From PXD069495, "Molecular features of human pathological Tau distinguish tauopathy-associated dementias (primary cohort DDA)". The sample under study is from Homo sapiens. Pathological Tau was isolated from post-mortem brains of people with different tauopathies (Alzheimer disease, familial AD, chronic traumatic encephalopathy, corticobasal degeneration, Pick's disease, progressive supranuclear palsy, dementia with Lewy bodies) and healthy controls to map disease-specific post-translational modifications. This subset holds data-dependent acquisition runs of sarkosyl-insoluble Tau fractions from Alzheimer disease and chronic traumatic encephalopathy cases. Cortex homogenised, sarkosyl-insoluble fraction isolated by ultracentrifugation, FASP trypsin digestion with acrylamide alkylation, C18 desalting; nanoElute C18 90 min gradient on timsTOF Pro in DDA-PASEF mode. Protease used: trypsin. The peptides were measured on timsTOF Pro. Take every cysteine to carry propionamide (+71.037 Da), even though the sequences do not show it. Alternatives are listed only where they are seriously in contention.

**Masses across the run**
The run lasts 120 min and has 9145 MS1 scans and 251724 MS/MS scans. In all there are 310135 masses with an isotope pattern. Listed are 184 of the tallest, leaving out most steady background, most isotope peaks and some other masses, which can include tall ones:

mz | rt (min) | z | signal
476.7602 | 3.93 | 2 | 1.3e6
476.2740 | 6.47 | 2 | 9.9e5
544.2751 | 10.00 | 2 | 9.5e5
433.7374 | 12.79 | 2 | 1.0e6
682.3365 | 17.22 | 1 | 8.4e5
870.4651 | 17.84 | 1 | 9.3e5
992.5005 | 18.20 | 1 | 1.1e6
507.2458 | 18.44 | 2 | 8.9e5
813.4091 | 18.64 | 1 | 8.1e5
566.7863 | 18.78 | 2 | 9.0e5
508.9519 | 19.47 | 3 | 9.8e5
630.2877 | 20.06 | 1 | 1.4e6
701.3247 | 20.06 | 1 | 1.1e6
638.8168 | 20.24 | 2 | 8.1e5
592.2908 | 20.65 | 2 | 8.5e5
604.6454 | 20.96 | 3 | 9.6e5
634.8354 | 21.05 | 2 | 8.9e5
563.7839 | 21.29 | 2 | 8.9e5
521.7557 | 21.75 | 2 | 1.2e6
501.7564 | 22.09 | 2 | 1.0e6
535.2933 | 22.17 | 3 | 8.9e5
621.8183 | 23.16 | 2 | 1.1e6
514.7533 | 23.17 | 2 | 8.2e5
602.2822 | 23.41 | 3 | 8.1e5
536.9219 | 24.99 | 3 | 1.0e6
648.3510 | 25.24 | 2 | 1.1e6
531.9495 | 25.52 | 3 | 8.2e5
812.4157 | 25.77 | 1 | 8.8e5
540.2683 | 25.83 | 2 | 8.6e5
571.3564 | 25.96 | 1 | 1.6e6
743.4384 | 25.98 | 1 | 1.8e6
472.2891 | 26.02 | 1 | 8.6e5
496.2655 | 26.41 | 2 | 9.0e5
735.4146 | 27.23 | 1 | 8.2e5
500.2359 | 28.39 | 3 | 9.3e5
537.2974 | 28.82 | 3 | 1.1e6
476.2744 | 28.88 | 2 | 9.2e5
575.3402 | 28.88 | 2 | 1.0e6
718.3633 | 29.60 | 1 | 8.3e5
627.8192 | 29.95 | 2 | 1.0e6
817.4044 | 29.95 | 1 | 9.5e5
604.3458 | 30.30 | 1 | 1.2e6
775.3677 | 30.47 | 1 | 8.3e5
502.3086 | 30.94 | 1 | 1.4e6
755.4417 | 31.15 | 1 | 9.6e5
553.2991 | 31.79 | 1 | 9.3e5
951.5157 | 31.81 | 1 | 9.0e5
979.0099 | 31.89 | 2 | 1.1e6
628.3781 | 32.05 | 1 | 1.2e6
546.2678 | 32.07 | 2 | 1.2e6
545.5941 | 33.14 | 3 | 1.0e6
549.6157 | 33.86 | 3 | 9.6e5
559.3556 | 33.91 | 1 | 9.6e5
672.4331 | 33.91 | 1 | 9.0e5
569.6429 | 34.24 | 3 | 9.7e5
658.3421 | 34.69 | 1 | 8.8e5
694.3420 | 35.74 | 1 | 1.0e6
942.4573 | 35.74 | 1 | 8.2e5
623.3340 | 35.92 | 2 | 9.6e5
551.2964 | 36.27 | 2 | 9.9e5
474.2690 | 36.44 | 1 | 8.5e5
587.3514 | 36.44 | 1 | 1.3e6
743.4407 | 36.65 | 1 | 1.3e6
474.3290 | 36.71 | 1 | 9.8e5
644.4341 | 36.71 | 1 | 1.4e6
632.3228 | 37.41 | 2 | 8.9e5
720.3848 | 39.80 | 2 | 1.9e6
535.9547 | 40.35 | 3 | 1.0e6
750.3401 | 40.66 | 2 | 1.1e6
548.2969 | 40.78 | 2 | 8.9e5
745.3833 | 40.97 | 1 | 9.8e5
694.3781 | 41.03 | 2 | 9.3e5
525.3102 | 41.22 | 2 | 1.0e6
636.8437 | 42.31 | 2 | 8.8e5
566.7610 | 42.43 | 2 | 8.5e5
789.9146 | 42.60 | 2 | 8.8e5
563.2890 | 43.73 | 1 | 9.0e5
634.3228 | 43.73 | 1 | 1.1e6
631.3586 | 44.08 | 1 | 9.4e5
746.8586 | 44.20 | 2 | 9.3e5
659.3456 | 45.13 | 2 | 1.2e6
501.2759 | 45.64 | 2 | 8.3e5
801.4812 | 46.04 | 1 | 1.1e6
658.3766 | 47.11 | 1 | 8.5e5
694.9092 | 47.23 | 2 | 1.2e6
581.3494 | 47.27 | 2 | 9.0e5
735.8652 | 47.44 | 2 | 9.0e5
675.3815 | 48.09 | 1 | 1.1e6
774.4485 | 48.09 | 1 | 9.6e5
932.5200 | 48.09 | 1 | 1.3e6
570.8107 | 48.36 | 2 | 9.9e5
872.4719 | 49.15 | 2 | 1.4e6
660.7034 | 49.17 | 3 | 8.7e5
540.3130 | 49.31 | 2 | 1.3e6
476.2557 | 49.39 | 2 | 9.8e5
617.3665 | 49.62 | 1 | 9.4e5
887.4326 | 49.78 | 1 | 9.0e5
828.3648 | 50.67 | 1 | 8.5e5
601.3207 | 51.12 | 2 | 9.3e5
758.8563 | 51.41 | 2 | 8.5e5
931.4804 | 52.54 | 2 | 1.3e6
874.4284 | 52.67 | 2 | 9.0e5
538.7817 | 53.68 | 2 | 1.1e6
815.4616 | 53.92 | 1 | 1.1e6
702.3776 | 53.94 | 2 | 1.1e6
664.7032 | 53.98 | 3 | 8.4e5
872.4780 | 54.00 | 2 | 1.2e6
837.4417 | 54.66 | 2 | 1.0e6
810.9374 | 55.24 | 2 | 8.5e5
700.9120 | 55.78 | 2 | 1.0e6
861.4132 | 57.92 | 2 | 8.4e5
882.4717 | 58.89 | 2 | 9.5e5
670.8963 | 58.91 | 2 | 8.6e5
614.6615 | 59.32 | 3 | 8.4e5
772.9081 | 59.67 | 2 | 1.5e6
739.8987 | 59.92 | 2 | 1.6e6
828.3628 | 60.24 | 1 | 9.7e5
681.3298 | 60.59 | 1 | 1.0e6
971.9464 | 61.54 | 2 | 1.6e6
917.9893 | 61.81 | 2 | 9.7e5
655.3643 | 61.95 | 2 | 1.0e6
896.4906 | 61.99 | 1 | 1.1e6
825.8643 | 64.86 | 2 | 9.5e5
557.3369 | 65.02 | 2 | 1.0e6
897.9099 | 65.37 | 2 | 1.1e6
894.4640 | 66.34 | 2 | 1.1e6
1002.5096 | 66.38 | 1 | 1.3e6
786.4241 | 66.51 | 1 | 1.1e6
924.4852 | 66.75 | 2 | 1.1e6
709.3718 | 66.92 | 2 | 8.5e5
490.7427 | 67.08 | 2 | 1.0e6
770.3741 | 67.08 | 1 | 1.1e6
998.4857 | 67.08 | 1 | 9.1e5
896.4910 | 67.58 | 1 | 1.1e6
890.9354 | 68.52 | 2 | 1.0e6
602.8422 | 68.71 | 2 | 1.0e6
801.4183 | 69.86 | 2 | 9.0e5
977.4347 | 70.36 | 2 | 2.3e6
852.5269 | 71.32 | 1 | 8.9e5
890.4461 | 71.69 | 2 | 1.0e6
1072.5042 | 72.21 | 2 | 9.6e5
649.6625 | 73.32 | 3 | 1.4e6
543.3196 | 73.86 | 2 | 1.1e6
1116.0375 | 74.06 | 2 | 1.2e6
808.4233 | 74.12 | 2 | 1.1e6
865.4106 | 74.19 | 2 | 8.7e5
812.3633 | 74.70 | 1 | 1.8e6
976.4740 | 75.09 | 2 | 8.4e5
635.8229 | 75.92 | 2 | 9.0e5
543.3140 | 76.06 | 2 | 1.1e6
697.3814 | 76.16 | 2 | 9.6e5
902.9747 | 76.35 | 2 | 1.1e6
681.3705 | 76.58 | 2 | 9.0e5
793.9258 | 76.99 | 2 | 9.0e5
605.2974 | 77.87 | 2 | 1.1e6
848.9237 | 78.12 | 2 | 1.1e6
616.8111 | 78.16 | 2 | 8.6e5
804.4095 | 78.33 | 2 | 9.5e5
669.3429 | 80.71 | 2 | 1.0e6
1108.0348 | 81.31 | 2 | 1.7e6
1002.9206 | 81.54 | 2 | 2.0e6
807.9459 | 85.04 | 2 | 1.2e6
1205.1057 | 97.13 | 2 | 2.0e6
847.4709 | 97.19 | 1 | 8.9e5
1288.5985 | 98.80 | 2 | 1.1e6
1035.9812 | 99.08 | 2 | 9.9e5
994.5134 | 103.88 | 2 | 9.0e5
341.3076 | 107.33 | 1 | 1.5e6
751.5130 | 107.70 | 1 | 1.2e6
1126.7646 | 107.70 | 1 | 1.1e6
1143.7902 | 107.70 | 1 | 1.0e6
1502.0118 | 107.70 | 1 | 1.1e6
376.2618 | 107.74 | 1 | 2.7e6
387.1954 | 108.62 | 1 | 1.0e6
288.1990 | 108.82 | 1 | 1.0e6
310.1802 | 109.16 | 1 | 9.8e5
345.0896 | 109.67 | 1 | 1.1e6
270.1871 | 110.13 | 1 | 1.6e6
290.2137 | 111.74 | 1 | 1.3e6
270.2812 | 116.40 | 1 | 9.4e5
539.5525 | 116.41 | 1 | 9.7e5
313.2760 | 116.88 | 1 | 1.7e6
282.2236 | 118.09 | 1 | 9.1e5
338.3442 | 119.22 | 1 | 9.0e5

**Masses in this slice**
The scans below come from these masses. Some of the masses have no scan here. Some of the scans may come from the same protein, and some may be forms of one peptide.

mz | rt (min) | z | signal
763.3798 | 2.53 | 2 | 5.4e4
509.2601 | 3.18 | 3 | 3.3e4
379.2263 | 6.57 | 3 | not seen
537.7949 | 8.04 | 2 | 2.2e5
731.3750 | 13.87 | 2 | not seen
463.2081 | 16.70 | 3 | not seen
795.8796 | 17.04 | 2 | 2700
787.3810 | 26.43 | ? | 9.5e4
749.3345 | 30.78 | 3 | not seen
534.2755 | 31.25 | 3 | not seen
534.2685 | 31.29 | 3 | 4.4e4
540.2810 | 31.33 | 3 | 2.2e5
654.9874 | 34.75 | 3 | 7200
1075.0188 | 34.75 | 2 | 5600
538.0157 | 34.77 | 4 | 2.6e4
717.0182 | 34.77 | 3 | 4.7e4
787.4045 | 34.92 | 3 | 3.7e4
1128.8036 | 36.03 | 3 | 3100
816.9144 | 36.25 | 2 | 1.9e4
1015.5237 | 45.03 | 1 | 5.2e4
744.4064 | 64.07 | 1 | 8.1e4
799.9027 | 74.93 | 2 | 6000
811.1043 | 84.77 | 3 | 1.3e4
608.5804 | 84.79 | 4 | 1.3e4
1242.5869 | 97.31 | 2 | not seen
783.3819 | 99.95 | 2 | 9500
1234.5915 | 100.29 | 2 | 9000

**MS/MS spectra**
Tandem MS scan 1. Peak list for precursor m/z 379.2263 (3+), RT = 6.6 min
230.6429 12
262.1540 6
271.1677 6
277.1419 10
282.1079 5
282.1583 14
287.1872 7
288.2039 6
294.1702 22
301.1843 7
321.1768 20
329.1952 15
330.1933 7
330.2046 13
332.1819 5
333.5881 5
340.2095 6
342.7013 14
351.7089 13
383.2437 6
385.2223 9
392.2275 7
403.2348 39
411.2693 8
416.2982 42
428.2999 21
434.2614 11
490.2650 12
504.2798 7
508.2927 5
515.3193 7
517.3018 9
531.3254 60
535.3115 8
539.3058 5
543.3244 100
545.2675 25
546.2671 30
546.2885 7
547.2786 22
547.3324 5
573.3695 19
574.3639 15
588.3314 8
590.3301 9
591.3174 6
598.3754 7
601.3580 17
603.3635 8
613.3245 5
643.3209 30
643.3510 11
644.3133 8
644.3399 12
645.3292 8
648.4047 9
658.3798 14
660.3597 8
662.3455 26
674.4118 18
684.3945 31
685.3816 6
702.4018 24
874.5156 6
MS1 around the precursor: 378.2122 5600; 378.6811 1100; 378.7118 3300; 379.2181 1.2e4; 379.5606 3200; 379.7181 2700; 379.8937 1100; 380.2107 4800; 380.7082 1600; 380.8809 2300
Assignments: 684.3945 b_6-H2O | 702.4018 b_6 | 294.1702 b_2 | 321.1768 y_3 | 674.4118 a_6 | 601.3580 b_5 | 342.7013 b_6-H2O²⁺ | 351.7089 b_6²⁺ | 434.2614 y_4 | 277.1419 b_2-NH3 | 517.3018 y_5-H2O | 648.4047 y_6 | 535.3115 y_5 | 301.1843 b_5²⁺ | 685.3816 b_6-NH3
Suggested sequence: HRPPITISSK
P(correct): 99%

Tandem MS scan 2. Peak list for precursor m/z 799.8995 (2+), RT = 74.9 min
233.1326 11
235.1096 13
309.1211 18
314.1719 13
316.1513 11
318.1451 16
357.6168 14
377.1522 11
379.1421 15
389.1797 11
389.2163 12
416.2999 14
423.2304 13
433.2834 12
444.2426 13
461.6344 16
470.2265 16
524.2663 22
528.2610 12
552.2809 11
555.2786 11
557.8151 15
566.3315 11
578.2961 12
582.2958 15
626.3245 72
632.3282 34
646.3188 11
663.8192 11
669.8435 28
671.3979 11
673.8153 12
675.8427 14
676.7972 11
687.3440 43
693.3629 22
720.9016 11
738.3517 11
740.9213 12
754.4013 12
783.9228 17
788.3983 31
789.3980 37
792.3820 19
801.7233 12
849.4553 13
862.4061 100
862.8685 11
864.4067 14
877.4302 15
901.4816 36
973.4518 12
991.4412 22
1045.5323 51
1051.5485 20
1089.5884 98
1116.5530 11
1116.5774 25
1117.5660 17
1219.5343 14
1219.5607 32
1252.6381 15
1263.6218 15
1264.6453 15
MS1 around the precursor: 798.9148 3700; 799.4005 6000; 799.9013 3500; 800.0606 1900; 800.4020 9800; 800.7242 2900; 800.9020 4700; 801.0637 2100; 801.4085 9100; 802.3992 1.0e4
Assignments: 1045.5323 y_10 | 687.3440 y_6 | 901.4816 y_8 | 632.3282 y_12²⁺ | 788.3983 y_7 | 1116.5774 y_11 | 318.1451 b_3-H2O | 1263.6218 y_12 | 235.1096 b_2
Suggested sequence: FSTFAGSITGPLYTH
P(correct): 99%

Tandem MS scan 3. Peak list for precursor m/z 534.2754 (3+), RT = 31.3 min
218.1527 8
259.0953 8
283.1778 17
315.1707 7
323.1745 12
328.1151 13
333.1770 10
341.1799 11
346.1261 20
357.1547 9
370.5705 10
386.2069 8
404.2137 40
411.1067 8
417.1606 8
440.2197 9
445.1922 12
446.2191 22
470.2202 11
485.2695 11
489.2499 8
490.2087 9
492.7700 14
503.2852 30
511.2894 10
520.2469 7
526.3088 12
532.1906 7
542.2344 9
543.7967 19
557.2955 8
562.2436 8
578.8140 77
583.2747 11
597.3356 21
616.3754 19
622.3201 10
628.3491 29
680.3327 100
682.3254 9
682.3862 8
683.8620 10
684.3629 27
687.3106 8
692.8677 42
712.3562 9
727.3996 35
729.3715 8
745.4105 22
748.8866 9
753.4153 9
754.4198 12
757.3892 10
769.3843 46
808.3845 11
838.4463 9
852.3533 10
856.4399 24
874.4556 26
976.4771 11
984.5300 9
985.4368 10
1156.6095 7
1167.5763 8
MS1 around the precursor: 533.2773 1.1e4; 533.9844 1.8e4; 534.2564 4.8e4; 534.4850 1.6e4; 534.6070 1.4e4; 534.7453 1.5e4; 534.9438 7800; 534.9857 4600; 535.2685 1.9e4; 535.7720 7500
Assignments: nothing assigned
Suggested sequence: not identified

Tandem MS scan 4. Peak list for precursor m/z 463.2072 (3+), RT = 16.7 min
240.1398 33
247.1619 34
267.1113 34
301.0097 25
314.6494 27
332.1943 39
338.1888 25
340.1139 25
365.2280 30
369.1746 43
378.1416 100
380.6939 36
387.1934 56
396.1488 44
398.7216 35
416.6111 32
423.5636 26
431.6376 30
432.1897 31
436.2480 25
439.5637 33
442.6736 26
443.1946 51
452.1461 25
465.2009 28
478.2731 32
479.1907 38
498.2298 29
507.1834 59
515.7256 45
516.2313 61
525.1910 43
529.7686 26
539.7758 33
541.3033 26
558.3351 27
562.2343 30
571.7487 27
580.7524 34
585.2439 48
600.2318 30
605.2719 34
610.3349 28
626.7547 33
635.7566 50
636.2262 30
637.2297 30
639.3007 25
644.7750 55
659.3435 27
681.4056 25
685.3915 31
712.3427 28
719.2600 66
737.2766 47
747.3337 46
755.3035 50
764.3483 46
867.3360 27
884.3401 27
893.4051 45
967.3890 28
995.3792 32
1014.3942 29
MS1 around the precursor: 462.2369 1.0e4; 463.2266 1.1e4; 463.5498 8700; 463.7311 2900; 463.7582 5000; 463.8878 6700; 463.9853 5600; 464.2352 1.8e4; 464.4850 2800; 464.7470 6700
Assignments: 387.1934 y_3 | 644.7750 y_10²⁺ | 635.7566 y_10-H2O²⁺ | 747.3337 y_6-NH3 | 764.3483 y_6 | 893.4051 y_7 | 515.7256 y_8²⁺ | 369.1746 y_3-H2O | 240.1398 y_2-H2O | 571.7487 y_9-NH3²⁺
Suggested sequence: VEEHEETFEE(-h2o)K
P(correct): 30%
Close rivals: VEEHEETFE(-h2o)EK (confidence 10%)

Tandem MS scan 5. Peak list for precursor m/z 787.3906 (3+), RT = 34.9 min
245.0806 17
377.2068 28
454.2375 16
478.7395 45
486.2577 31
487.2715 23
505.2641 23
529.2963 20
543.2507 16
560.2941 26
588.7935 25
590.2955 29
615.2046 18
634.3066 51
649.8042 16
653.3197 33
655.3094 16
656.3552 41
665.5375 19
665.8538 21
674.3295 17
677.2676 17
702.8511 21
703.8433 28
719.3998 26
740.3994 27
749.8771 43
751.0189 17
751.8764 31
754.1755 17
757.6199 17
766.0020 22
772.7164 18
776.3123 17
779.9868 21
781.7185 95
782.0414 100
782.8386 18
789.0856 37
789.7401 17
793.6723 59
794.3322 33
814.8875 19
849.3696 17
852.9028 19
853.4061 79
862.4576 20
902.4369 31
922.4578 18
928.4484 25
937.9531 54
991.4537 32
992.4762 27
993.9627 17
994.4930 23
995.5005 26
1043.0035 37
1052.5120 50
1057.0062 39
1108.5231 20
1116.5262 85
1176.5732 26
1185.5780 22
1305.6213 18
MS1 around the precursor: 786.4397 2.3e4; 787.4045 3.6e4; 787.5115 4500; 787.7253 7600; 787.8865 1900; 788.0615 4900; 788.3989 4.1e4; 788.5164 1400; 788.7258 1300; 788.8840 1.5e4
Assignments: 781.7185 parent-NH3³⁺ | 1116.5262 y_20²⁺ | 937.9531 y_17²⁺ | 634.3066 y_5 | 478.7395 b_9²⁺ | 749.8771 b_14²⁺ | 656.3552 b_6 | 1057.0062 b_19²⁺ | 1043.0035 y_19-H2O²⁺ | 653.3197 y_11²⁺ | 991.4537 y_8 | 902.4369 y_16²⁺ | 486.2577 b_4 | 377.2068 y_3 | 992.4762 b_18²⁺ | 1176.5732 y_10 | 928.4484 b_17²⁺ | 588.7935 y_10²⁺ | 994.4930 y_18²⁺ | 505.2641 y_4 | 702.8511 y_12²⁺ | 852.9028 y_15²⁺ | 1305.6213 y_11
Suggested sequence: KEDIAVNGEVEGKEEVEQETK
P(correct): 99%

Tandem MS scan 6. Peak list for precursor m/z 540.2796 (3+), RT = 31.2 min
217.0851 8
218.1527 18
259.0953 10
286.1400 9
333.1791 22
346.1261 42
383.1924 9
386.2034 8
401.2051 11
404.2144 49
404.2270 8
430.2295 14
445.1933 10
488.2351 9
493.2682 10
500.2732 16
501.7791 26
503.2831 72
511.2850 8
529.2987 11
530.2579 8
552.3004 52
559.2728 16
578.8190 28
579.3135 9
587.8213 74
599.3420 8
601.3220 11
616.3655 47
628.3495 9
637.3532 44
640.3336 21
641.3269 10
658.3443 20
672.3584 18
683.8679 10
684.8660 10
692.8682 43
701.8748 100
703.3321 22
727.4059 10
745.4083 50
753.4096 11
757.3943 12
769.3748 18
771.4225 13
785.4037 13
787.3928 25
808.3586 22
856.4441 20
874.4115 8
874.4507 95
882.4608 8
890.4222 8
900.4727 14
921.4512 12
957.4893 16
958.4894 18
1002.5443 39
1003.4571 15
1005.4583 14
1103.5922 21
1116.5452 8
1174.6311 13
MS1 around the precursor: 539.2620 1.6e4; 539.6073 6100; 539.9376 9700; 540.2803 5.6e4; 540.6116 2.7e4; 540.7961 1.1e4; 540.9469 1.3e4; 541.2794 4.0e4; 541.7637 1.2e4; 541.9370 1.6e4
Assignments: 701.8748 y_13²⁺ | 874.4507 y_8 | 587.8213 y_11²⁺ | 503.2831 y_5 | 552.3004 y_10²⁺ | 745.4083 y_7 | 404.2144 y_4 | 616.3655 y_6 | 637.3532 y_12²⁺ | 692.8682 y_13-H2O²⁺ | 346.1261 b_3 | 1002.5443 y_9 | 578.8190 y_11-H2O²⁺ | 501.7791 y_9²⁺ | 333.1791 y_3 | 1103.5922 y_10 | 856.4441 y_8-H2O | 218.1527 y_2 | 500.2732 internal KEEL | 1003.4571 b_9 | 430.2295 internal ATKE | 1174.6311 y_11 | 757.3943 y_14-H2O²⁺ | 401.2051 internal EVAT | 493.2682 y_9-NH3²⁺ | 727.4059 y_7-H2O | 445.1933 b_4 | 286.1400 internal VAD | 488.2351 internal TKEE | 628.3495 y_12-H2O²⁺ | 874.4115 b_8 | 217.0851 b_2 | 599.3420 y_6-NH3 | 1116.5452 b_10 | 386.2034 y_4-H2O
Suggested sequence: SEEVATKEELVADAK
P(correct): 99%

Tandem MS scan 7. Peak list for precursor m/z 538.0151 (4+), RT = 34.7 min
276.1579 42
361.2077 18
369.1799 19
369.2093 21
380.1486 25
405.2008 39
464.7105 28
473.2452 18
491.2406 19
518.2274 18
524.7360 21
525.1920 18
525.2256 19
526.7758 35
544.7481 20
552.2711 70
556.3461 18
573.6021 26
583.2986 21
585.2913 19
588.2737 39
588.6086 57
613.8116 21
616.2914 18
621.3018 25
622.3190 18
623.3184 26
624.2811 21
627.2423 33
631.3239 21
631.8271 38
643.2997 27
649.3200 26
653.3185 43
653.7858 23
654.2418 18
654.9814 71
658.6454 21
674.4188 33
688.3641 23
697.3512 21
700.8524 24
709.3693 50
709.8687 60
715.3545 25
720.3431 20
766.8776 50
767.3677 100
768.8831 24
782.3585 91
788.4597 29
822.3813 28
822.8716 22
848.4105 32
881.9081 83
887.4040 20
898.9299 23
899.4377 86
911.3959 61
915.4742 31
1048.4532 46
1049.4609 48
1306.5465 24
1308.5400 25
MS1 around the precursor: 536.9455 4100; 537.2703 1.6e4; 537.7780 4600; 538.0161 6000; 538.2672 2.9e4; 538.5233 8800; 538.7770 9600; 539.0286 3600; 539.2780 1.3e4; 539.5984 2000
Assignments: 767.3677 y_12²⁺ | 782.3585 y_6 | 881.9081 y_14²⁺ | 654.9814 y_16³⁺ | 552.2711 y_4 | 911.3959 y_7 | 588.6086 y_14³⁺ iso1 | 1049.4609 y_8 iso1 | 1048.4532 y_8 | 653.3185 y_5 | 276.1579 y_2 | 588.2737 y_14³⁺ | 405.2008 y_3 | 822.3813 y_13-H2O²⁺ | 621.3018 y_15³⁺ | 1306.5465 y_10 | 653.7858 y_10²⁺ | 822.8716 y_13-NH3²⁺ | 524.7360 y_8²⁺ | 369.2093 b_4-H2O
Suggested sequence: SVTVTQKVEEHEETFEEK
P(correct): 99%

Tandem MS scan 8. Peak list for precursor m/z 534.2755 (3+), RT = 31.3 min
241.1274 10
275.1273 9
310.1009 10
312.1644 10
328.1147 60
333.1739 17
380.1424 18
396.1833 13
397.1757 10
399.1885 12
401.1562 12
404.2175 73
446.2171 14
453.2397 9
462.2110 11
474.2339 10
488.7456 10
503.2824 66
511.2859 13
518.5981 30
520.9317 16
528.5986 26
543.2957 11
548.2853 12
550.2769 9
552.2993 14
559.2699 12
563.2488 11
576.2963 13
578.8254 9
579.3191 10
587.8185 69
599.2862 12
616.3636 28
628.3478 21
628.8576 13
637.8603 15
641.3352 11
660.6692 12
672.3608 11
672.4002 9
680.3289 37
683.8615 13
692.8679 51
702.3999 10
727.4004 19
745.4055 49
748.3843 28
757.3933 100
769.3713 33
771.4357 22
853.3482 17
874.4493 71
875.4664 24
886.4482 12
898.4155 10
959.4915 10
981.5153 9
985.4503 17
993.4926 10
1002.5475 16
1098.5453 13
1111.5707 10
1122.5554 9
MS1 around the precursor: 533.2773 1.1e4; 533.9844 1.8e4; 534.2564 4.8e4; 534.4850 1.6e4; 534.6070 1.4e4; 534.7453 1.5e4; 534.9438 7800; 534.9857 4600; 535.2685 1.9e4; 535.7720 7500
Relative to scan 6, the neutral mass is about 18.01 Da lighter. The peaks in common include that scan's y_4, y_5, y_6, y_7, y_8, y_9, y_10²⁺ and y_11²⁺. Shifted by that mass, divided by the ion's charge: scan 6's b_3 to 328.1147, b_9 to 985.4503, b_10 to 1098.5453, y_13²⁺ to 692.8679.
Assignments: 757.3933 y_14²⁺ | 404.2175 y_4 | 874.4493 y_8 | 587.8185 y_11²⁺ | 503.2824 y_5 | 328.1147 b_3 | 692.8679 y_13²⁺ | 745.4055 y_7 | 616.3636 y_6 | 748.3843 y_14-H2O²⁺ | 528.5986 parent-NH3³⁺ | 628.3478 y_12-H2O²⁺ | 727.4004 y_7-H2O | 333.1739 y_3 | 985.4503 b_9 | 1002.5475 y_9 | 552.2993 y_10²⁺ | 1098.5453 b_10 | 683.8615 y_13-H2O²⁺ | 543.2957 y_10-H2O²⁺ | 310.1009 b_3-H2O | 578.8254 y_11-H2O²⁺
Suggested sequence: SEE(-h2o)VATKEELVADAK
P(correct): 85%

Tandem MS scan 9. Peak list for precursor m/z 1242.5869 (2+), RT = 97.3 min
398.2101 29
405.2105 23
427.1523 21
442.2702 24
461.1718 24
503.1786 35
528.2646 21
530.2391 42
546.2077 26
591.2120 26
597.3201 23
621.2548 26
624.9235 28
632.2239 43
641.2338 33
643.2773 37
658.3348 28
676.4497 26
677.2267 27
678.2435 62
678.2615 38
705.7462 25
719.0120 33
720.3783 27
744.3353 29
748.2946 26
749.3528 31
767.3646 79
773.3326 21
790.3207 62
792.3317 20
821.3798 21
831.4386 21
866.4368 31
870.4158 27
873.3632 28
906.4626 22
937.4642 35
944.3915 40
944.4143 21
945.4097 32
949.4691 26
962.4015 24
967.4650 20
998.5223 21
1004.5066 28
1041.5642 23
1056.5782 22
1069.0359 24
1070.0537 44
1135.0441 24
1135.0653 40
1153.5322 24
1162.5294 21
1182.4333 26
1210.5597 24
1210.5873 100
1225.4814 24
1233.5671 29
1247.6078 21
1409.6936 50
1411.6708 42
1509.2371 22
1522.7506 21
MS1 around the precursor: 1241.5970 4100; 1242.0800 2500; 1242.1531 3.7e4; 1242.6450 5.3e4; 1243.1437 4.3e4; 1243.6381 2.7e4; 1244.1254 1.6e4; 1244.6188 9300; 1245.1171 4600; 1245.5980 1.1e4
Assignments: 1210.5873 parent-CH4SO²⁺ | 767.3646 y_6 | 790.3207 b_7 | 1409.6936 y_12 | 937.4642 y_8 | 749.3528 y_6-H2O | 866.4368 y_7 | 1233.5671 parent-H2O²⁺ | 873.3632 b_8-H2O | 1004.5066 y_18²⁺ | 1069.0359 y_19²⁺ | 461.1718 internal MEEA | 962.4015 b_9 | 944.4143 b_9-H2O | 1522.7506 y_13
Suggested sequence: SEMEEALTAITEELAVSM(ox)KEEK
P(correct): 90%

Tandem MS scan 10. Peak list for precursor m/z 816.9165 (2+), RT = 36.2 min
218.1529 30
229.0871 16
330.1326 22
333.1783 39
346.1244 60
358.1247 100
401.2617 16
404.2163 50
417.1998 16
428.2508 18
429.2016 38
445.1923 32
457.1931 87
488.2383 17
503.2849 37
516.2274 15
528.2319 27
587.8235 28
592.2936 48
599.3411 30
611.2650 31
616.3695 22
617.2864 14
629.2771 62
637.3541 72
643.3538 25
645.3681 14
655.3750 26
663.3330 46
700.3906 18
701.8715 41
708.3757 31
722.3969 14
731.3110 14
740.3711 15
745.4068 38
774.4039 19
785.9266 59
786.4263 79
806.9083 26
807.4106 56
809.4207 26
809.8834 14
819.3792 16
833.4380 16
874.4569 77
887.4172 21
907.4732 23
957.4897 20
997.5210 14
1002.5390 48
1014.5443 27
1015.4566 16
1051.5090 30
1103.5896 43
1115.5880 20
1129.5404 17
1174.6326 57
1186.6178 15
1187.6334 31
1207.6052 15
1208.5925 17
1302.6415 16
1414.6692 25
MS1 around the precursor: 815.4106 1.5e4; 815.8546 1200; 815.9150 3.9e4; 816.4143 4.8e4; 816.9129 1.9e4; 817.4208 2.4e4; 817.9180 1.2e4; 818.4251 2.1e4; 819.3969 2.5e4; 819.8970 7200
Assignments: nothing assigned
Suggested sequence: none found

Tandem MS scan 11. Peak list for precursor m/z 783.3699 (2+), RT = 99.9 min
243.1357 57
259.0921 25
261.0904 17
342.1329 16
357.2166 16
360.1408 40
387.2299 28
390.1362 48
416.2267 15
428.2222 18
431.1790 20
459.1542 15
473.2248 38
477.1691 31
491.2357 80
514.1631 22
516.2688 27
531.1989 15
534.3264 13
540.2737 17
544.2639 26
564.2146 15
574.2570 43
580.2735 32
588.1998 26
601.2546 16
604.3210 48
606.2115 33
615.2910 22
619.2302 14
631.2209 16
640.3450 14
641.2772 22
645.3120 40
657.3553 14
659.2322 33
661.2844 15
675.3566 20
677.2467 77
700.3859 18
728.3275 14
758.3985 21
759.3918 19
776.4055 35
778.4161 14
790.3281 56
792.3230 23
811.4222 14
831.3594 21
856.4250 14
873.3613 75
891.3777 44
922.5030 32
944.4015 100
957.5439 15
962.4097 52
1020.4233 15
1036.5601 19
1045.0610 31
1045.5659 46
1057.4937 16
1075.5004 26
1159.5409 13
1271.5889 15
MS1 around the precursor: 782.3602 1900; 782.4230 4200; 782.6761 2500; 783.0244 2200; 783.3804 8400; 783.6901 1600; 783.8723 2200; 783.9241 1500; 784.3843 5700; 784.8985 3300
Relative to scan 9, this peptide measures about 918.43 Da lighter. Recurring here: that scan's b_7 and b_9. Moved by the same mass: scan 9's y_13 to 604.3210 (y_5 here).
Assignments: 944.4015 b_9-H2O | 491.2357 y_4 | 677.2467 b_6 | 873.3613 b_8-H2O | 243.1357 y_2-H2O | 790.3281 b_7 | 962.4097 b_9 | 604.3210 y_5 | 390.1362 internal EME | 891.3777 b_8 | 360.1408 internal TEE | 473.2248 y_4-H2O | 776.4055 y_7 | 606.2115 b_5 | 659.2322 b_6-H2O | 477.1691 b_4 | 588.1998 b_5-H2O | 1075.5004 b_10 | 259.0921 internal EE | 758.3985 y_7-H2O | 675.3566 y_6 | 261.0904 internal EM | 357.2166 internal ALTA | 1057.4937 b_10-H2O | 342.1329 internal TEE-H2O | 459.1542 b_4-H2O
Suggested sequence: SEMEEALTAITEEL
P(correct): 99%

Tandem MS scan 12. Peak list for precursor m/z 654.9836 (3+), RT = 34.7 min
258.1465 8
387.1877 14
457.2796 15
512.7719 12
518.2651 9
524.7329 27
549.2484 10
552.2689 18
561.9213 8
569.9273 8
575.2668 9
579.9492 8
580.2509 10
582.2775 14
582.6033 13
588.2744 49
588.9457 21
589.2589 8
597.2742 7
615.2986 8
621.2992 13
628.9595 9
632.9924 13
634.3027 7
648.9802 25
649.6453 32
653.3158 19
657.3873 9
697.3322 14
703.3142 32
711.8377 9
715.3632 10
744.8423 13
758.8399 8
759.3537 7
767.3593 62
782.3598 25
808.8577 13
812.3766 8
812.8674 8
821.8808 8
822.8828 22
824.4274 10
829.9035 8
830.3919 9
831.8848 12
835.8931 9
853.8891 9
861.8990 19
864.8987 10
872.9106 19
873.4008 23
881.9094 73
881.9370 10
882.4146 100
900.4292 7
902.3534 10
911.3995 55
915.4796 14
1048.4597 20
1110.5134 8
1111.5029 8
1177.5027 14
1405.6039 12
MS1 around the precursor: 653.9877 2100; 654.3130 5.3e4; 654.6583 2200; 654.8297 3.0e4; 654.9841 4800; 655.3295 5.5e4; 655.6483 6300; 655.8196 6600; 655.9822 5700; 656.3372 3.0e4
Compared with scan 7, this peptide measures about 186.10 Da lighter. The peaks in common include scan 7's y_6, y_7, y_8, y_8²⁺, y_12²⁺, y_14²⁺, y_14³⁺ and y_15³⁺.
Assignments: 882.4146 y_14²⁺ iso1 | 881.9094 y_14²⁺ | 767.3593 y_12²⁺ | 911.3995 y_7 | 588.2744 y_14³⁺ | 703.3142 y_11²⁺ | 524.7329 y_8²⁺ | 648.9802 parent-H2O³⁺ | 782.3598 y_6 | 873.4008 y_14-NH3²⁺ | 822.8828 y_13-NH3²⁺ | 1048.4597 y_8 | 653.3158 y_5 | 872.9106 y_14-H2O²⁺ | 552.2689 y_4 | 457.2796 internal VTQK | 697.3322 b_12-H2O²⁺ | 915.4796 b_8 | 1177.5027 y_9 | 387.1877 y_3-H2O | 621.2992 y_15³⁺ | 1405.6039 y_11 | 580.2509 y_9-H2O²⁺ | 657.3873 b_6 | 518.2651 b_9-NH3²⁺ | 835.8931 b_14-NH3²⁺ | 758.8399 y_12-NH3²⁺ | 589.2589 y_9²⁺ | 258.1465 y_2-H2O
Suggested sequence: TVTQKVEEHEETFEEK
P(correct): 99%

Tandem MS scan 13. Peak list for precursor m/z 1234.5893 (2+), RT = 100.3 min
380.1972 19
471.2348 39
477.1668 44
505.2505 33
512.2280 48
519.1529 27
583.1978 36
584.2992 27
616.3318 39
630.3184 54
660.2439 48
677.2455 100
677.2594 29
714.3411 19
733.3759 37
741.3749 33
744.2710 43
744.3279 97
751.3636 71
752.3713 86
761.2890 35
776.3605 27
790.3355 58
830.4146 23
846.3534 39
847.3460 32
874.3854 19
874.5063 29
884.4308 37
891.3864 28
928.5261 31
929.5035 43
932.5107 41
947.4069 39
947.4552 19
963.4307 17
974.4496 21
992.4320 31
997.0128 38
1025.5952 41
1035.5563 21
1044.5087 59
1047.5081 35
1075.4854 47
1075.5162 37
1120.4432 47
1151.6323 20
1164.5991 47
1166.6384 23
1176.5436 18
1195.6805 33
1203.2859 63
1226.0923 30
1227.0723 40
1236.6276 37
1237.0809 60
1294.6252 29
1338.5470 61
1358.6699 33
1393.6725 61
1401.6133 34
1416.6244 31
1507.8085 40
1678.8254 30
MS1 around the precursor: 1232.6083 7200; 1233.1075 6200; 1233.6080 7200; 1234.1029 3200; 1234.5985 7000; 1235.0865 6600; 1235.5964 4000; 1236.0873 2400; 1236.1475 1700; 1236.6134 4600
Relative to scan 9, the neutral mass is about 16.00 Da lighter. The peaks in common include that scan's b_7. Shifted by that mass: scan 9's y_6 to 751.3636, y_12 to 1393.6725.
Assignments: 677.2455 b_6 | 751.3636 y_6 | 1393.6725 y_12 | 790.3355 b_7 | 1075.4854 b_10 | 477.1668 b_4 | 1047.5081 a_10 | 1416.6244 b_13-H2O | 1226.0923 parent-NH3²⁺ | 1678.8254 y_15 | 891.3864 b_8 | 1176.5436 b_11
Suggested sequence: SEMEEALTAITEELAVSMKEEK
P(correct): 90%

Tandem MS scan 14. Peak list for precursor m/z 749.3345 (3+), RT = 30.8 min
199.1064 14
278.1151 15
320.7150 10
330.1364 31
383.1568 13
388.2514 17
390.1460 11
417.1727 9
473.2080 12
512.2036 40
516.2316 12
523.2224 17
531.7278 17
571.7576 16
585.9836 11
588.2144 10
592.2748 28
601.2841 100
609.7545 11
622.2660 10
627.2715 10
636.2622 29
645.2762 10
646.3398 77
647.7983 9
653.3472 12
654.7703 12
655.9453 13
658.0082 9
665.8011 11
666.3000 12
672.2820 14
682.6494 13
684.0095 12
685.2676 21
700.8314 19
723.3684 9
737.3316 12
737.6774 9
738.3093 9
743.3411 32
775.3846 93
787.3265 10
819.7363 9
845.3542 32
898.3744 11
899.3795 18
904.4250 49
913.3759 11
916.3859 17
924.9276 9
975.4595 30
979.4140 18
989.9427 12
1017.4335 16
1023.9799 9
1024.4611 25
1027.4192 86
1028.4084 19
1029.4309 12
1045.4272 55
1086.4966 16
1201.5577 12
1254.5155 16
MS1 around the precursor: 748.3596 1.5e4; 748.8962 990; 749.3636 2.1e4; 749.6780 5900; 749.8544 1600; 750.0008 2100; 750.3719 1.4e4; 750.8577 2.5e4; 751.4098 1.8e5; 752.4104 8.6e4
Assignments: 601.2841 y_11²⁺ | 775.3846 y_7 | 1027.4192 b_9-H2O | 646.3398 y_6 | 1045.4272 b_9 | 904.4250 y_8 | 512.2036 b_5-H2O | 743.3411 parent-H2O³⁺ | 975.4595 y_9 | 636.2622 b_11²⁺ | 592.2748 y_11-H2O²⁺ | 685.2676 internal PEAEEE | 1028.4084 b_9-NH3 | 899.3795 b_8-NH3 | 979.4140 b_17²⁺ | 388.2514 y_4 | 523.2224 b_9²⁺ | 916.3859 b_8 | 1017.4335 a_9 | 1086.4966 y_10-H2O | 1254.5155 b_11-NH3 | 383.1568 b_4-H2O | 516.2316 internal EEKE | 1201.5577 y_11 | 666.3000 y_12²⁺ iso1 | 898.3744 b_8-H2O | 665.8011 y_12²⁺ | 627.2715 b_11-H2O²⁺
Suggested sequence: EAAEEKEEEPEAEEEEVAAK
P(correct): 90%

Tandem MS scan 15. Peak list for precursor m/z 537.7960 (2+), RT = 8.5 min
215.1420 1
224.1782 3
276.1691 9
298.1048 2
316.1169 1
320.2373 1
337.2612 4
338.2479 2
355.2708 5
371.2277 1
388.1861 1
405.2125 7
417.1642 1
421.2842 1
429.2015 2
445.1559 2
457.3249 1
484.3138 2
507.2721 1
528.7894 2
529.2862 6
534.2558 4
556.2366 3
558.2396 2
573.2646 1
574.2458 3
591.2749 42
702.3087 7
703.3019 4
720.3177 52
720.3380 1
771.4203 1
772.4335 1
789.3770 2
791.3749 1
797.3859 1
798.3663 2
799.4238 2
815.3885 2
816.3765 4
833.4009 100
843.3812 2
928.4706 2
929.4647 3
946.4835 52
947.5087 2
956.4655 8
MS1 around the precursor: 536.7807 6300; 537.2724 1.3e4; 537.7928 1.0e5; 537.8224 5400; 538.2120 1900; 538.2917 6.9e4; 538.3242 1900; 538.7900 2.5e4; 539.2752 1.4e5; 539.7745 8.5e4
Assignments: 833.4009 y_7 | 720.3177 y_6 | 946.4835 y_8 | 591.2749 y_5 | 276.1691 y_2 | 702.3087 y_6-H2O | 405.2125 y_3 | 529.2862 parent-NH3²⁺ | 355.2708 b_3 | 534.2558 y_4 | 816.3765 y_7-NH3 | 337.2612 b_3-H2O | 929.4647 y_8-NH3 | 574.2458 y_5-NH3 | 224.1782 b_2-H2O | 338.2479 b_3-NH3 | 799.4238 b_7 | 928.4706 y_8-H2O | 445.1559 internal EGEE | 429.2015 internal LEGE | 528.7894 parent-H2O²⁺ | 815.3885 y_7-H2O | 484.3138 b_4 | 298.1048 internal EGE-H2O | 388.1861 y_3-NH3 | 316.1169 internal EGE | 417.1642 internal GEET | 573.2646 y_5-H2O
Suggested sequence: KLLEGEETR
P(correct): 99%

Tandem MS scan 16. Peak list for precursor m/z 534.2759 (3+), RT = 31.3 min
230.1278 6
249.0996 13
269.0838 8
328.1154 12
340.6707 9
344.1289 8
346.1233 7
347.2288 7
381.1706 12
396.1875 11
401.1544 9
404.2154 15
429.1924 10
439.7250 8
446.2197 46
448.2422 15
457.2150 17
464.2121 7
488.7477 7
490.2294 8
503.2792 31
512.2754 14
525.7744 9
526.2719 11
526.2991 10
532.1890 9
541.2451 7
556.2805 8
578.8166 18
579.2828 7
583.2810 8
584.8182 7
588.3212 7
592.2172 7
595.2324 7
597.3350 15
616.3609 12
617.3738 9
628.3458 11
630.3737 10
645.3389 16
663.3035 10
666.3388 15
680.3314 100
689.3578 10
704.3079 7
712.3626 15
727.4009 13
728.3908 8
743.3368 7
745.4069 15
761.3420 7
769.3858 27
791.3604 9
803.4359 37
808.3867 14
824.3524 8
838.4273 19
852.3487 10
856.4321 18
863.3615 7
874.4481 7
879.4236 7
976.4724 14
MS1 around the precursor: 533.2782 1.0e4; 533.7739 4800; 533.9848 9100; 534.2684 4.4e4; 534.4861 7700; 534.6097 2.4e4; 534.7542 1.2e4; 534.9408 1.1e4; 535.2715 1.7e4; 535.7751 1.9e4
Assignments: 503.2792 y_5 | 838.4273 y_8-H2O | 856.4321 y_8 | 578.8166 y_11²⁺ | 745.4069 y_7 | 404.2154 y_4 | 727.4009 y_7-H2O | 328.1154 b_3-H2O | 616.3609 y_6 | 628.3458 y_12²⁺ | 728.3908 y_7-NH3 | 346.1233 b_3
Suggested sequence: SEEVATKE(-h2o)ELVADAK
P(correct): 45%
Close rivals: SEEVAT(-h2o)KEELVADAK (confidence 35%); SEEVATKEE(-h2o)LVADAK (confidence 5%)

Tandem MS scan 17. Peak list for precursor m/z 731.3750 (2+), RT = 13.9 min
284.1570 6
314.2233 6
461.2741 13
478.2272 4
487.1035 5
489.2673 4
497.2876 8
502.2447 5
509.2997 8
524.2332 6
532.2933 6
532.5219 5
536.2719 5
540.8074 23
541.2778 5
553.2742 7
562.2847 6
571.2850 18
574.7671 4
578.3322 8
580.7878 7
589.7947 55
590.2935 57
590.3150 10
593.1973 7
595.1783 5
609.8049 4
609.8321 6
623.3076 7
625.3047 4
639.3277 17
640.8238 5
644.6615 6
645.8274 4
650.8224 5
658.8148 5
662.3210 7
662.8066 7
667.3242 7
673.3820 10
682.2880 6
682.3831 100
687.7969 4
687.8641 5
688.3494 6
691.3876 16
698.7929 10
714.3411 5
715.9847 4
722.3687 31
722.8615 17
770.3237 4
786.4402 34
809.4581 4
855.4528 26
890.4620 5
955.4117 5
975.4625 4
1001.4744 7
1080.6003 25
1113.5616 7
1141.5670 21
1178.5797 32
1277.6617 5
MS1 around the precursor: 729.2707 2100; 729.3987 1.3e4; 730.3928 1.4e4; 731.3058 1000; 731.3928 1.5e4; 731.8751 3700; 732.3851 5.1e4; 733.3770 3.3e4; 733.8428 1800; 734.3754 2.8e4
Assignments: 682.3831 parent-H3PO4²⁺ | 590.2935 y_10²⁺ iso1 | 589.7947 y_10²⁺ | 786.4402 y_7 | 1178.5797 y_10 | 722.3687 parent-H2O²⁺ | 855.4528 y_8-H3PO4 | 1080.6003 y_10-H3PO4 | 540.8074 y_10-H3PO4²⁺ | 639.3277 y_11²⁺ | 722.8615 parent-NH3²⁺ | 461.2741 y_4 | 590.3150 y_5 | 509.2997 b_5 | 578.3322 b_6-H3PO4 | 580.7878 y_10-H2O²⁺ | 1001.4744 b_9 | 284.1570 b_3 | 1277.6617 y_11 | 687.8641 y_12²⁺ | 541.2778 y_9²⁺
Suggested sequence: SPVPKS(ph)PVEEKGK
P(correct): 99%

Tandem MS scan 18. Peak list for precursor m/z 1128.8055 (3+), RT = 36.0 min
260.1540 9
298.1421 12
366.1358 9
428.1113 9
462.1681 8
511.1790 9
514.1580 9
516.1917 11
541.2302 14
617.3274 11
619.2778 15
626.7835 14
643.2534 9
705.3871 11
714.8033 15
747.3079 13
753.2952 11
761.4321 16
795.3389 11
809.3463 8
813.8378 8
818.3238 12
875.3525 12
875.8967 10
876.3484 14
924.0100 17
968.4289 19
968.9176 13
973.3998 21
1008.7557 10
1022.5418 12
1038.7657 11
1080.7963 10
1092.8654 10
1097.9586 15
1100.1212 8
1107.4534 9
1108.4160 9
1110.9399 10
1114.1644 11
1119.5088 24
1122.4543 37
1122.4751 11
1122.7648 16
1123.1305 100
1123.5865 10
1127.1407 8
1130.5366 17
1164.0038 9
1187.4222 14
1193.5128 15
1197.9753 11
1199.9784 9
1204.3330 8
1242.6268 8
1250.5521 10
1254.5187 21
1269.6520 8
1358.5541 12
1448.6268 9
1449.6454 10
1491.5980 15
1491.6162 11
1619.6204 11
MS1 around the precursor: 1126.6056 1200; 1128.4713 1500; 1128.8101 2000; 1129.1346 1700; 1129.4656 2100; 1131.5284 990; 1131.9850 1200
Assignments: 1122.4543 parent-H2O³⁺ | 1119.5088 y_10 | 1254.5187 y_23²⁺ | 968.4289 y_18²⁺ | 1122.7648 parent-NH3³⁺ | 876.3484 b_8 | 747.3079 b_7 | 753.2952 b_14²⁺ | 1448.6268 y_13
Suggested sequence: EGSSEKEEGEQEEGETEAEAEGEEAEAKEEK at M+1
P(correct): 60%

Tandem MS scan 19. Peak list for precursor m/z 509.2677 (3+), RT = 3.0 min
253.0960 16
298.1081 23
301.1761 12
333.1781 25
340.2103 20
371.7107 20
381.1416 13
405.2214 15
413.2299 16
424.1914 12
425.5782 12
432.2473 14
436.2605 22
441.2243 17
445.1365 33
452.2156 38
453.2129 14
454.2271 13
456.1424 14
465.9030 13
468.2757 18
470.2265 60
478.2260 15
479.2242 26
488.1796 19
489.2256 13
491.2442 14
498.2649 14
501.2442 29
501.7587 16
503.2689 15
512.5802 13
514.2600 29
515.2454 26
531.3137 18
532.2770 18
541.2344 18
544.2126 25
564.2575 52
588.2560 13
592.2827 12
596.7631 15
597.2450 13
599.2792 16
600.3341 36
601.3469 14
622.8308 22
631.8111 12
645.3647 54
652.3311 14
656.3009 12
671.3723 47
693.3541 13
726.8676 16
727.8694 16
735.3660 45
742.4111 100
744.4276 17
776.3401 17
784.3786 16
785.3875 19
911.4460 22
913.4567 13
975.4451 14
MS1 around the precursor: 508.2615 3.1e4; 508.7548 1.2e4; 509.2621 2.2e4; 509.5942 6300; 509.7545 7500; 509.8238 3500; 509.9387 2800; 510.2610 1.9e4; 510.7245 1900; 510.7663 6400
Assignments: 742.4111 y_6 | 470.2265 b_4 | 645.3647 y_5 | 452.2156 b_4-H2O | 514.2600 y_4-H2O | 515.2454 y_4-NH3 | 371.7107 y_6²⁺ | 532.2770 y_4 | 441.2243 b_8²⁺ | 784.3786 b_7 | 599.2792 b_5 | 503.2689 parent-H2O³⁺ | 656.3009 b_6
Suggested sequence: (pyro)-ETKEEGKPLQQEK
P(correct): 35%

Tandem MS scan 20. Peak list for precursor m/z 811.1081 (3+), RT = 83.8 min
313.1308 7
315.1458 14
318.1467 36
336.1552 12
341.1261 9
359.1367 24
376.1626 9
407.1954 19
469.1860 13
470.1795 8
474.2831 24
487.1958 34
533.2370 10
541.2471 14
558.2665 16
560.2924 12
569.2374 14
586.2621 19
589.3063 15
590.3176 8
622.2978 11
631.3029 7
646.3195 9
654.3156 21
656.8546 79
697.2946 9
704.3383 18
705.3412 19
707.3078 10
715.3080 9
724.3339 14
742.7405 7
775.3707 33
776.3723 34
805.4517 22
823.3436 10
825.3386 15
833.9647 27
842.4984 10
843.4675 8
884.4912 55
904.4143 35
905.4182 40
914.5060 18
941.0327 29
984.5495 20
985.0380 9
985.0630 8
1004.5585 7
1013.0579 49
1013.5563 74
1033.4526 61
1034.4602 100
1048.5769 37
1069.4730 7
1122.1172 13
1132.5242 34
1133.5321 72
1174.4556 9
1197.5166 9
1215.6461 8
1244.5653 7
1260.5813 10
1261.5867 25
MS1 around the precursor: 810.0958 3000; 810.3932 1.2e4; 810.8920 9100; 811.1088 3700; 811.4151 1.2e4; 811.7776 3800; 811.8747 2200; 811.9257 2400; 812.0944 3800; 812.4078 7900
Assignments: 1013.5563 y_19²⁺ iso1 | 884.4912 y_16²⁺ | 1013.0579 y_19²⁺ | 1048.5769 y_20²⁺ | 318.1467 b_3-H2O | 941.0327 y_17²⁺ | 833.9647 y_15²⁺ | 805.4517 y_14²⁺ | 984.5495 y_18²⁺ | 407.1954 b_4 | 1122.1172 y_21²⁺ | 336.1552 b_3 | 842.4984 y_8 | 533.2370 b_6-H2O | 646.3195 b_7-H2O
Suggested sequence: STFAGSITGPLYTHRPPITISSK
P(correct): 90%

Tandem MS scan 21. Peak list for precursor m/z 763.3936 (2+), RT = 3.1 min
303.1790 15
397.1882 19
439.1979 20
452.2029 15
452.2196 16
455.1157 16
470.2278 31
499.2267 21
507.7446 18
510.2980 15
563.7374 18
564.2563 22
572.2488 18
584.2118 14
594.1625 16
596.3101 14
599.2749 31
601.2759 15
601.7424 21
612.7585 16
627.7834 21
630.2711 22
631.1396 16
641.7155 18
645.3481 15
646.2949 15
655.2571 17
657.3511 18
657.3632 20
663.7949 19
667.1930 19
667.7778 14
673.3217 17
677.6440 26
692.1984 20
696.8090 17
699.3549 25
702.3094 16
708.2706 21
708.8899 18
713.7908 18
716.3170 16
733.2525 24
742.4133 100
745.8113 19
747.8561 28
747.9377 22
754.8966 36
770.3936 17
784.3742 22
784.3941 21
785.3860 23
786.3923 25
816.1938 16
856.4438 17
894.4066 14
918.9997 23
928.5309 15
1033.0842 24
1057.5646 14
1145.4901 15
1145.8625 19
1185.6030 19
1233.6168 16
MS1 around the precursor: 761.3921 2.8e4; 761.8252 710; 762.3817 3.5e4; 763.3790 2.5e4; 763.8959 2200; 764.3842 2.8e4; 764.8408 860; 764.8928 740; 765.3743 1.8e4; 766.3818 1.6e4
Assignments: nothing assigned
Suggested sequence: none found

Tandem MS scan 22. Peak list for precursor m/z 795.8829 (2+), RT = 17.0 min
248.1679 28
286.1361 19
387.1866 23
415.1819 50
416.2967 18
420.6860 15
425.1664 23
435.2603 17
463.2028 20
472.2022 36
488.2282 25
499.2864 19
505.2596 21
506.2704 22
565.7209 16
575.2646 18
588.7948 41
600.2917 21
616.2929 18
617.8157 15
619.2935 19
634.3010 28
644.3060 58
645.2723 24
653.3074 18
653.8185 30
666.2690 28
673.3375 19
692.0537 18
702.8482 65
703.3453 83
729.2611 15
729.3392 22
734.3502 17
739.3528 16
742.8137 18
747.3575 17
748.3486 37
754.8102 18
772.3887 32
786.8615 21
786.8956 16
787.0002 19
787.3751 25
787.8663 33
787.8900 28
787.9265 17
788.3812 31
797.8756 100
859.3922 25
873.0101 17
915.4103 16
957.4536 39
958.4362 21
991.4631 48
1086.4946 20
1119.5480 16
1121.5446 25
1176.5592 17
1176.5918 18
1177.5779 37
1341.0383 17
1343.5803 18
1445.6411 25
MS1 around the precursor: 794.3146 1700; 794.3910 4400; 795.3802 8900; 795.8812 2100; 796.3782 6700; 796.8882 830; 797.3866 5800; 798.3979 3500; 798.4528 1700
Against scan 5, the neutral mass is about 769.40 Da lighter. The peaks in common include scan 5's y_4, y_5, y_8, y_10, y_10²⁺, y_11²⁺ and y_12²⁺.
Assignments: 703.3453 y_12²⁺ iso1 | 702.8482 y_12²⁺ | 644.3060 y_11-H2O²⁺ | 415.1819 b_4 | 991.4631 y_8 | 588.7948 y_10²⁺ | 957.4536 b_9 | 472.2022 b_5 | 634.3010 y_5 | 787.3751 parent-NH3²⁺ | 488.2282 y_4-NH3 | 387.1866 a_4 | 729.3392 b_7 | 786.8615 parent-H2O²⁺ | 600.2917 b_6 | 505.2596 y_4 | 1086.4946 b_10 | 286.1361 b_3 | 616.2929 y_5-H2O | 653.3074 y_11²⁺ | 1343.5803 b_12 | 1176.5592 y_10 | 1119.5480 y_9 | 420.6860 b_8-H2O²⁺
Suggested sequence: GEVEGKEEVEQETK
P(correct): 99%

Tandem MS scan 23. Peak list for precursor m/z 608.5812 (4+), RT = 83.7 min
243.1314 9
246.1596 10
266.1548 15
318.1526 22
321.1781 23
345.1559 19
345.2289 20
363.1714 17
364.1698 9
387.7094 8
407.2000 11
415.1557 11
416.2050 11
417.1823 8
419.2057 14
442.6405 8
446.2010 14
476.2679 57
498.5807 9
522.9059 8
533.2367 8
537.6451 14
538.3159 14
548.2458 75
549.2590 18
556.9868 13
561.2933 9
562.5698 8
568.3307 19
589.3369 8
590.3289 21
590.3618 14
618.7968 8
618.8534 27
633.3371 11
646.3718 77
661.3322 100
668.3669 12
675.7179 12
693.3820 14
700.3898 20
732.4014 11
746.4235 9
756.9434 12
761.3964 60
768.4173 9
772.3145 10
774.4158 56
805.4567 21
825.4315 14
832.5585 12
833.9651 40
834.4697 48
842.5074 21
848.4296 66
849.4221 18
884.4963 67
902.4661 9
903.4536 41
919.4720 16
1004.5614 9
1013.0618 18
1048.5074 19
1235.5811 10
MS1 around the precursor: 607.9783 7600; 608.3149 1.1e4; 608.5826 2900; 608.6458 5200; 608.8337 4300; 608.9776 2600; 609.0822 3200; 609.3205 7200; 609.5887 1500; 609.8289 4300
Same neutral mass as scan 20, at another charge and at about the same time. Shared peaks include scan 20's b_4, y_8, y_14²⁺, y_15²⁺, y_16²⁺ and y_19²⁺.
Assignments: 884.4963 y_16²⁺ | 834.4697 y_15²⁺ iso1 | 833.9651 y_15²⁺ | 618.8534 y_11²⁺ | 321.1781 y_3 | 805.4567 y_14²⁺ | 842.5074 y_8 | 700.3898 y_12²⁺ | 568.3307 y_10²⁺ | 1013.0618 y_19²⁺ | 446.2010 b_5-H2O | 675.7179 y_19³⁺ | 756.9434 y_13²⁺ | 407.2000 b_4 | 768.4173 internal PLYTHR | 1004.5614 y_19-NH3²⁺ | 533.2367 b_6-H2O
Suggested sequence: STFAGSITGPLYTHRPPITISSK
P(correct): 90%

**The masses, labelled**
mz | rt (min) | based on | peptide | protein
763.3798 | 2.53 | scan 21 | not assigned | -
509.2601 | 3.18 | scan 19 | (pyro)-ETKEEGKPLQQEK (only a guess) | NEFM, if the peptide is right
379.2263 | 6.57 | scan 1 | HRPPITISSK | NEFM
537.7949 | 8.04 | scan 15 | KLLEGEETR | NEFM (or a close relative)
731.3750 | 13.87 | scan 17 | SPVPKS(ph)PVEEKGK | NEFM
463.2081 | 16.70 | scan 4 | VEEHEETFEE(-h2o)K (only a guess) | NEFM, if the peptide is right
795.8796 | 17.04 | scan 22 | GEVEGKEEVEQETK | NEFM
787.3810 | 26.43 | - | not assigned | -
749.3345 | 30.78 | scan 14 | EAAEEKEEEPEAEEEEVAAK | NEFM
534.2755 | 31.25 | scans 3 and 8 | SEE(-h2o)VATKEELVADAK | NEFM
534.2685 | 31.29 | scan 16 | SEEVATKE(-h2o)ELVADAK (site uncertain) | NEFM
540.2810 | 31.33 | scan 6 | SEEVATKEELVADAK | NEFM
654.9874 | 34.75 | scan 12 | TVTQKVEEHEETFEEK | NEFM
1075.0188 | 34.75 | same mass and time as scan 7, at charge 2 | SVTVTQKVEEHEETFEEK | NEFM
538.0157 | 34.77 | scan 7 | SVTVTQKVEEHEETFEEK | NEFM
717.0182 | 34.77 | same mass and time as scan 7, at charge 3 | SVTVTQKVEEHEETFEEK | NEFM
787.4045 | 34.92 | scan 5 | KEDIAVNGEVEGKEEVEQETK | NEFM
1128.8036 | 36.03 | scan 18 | EGSSEKEEGEQEEGETEAEAEGEEAEAKEEK at M+1 (uncertain) | NEFM, if the peptide is right
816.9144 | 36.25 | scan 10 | not assigned | -
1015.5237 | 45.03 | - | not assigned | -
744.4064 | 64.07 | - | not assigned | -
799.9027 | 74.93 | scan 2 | FSTFAGSITGPLYTH | NEFM
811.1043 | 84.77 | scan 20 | STFAGSITGPLYTHRPPITISSK | NEFM
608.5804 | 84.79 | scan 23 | STFAGSITGPLYTHRPPITISSK | NEFM
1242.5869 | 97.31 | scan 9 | SEMEEALTAITEELAVSM(ox)KEEK | NEFM
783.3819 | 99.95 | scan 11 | SEMEEALTAITEEL | NEFM
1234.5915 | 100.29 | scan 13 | SEMEEALTAITEELAVSMKEEK | NEFM

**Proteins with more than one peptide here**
- Scans 1, 2, 5, 6, 7, 8, 9, 11, 12, 13, 14, 15, 16, 17, 20, 22 and 23: 13 peptides of Neurofilament medium polypeptide (NEFM, P07197). These scans cover residues 403-435, 467-488, 490-509, 592-606, 615-627, 797-817 and 876-893 of its 916 residues. 1 of the peptides could also come from a close relative. Scans 4, 18 and 19 may belong here too.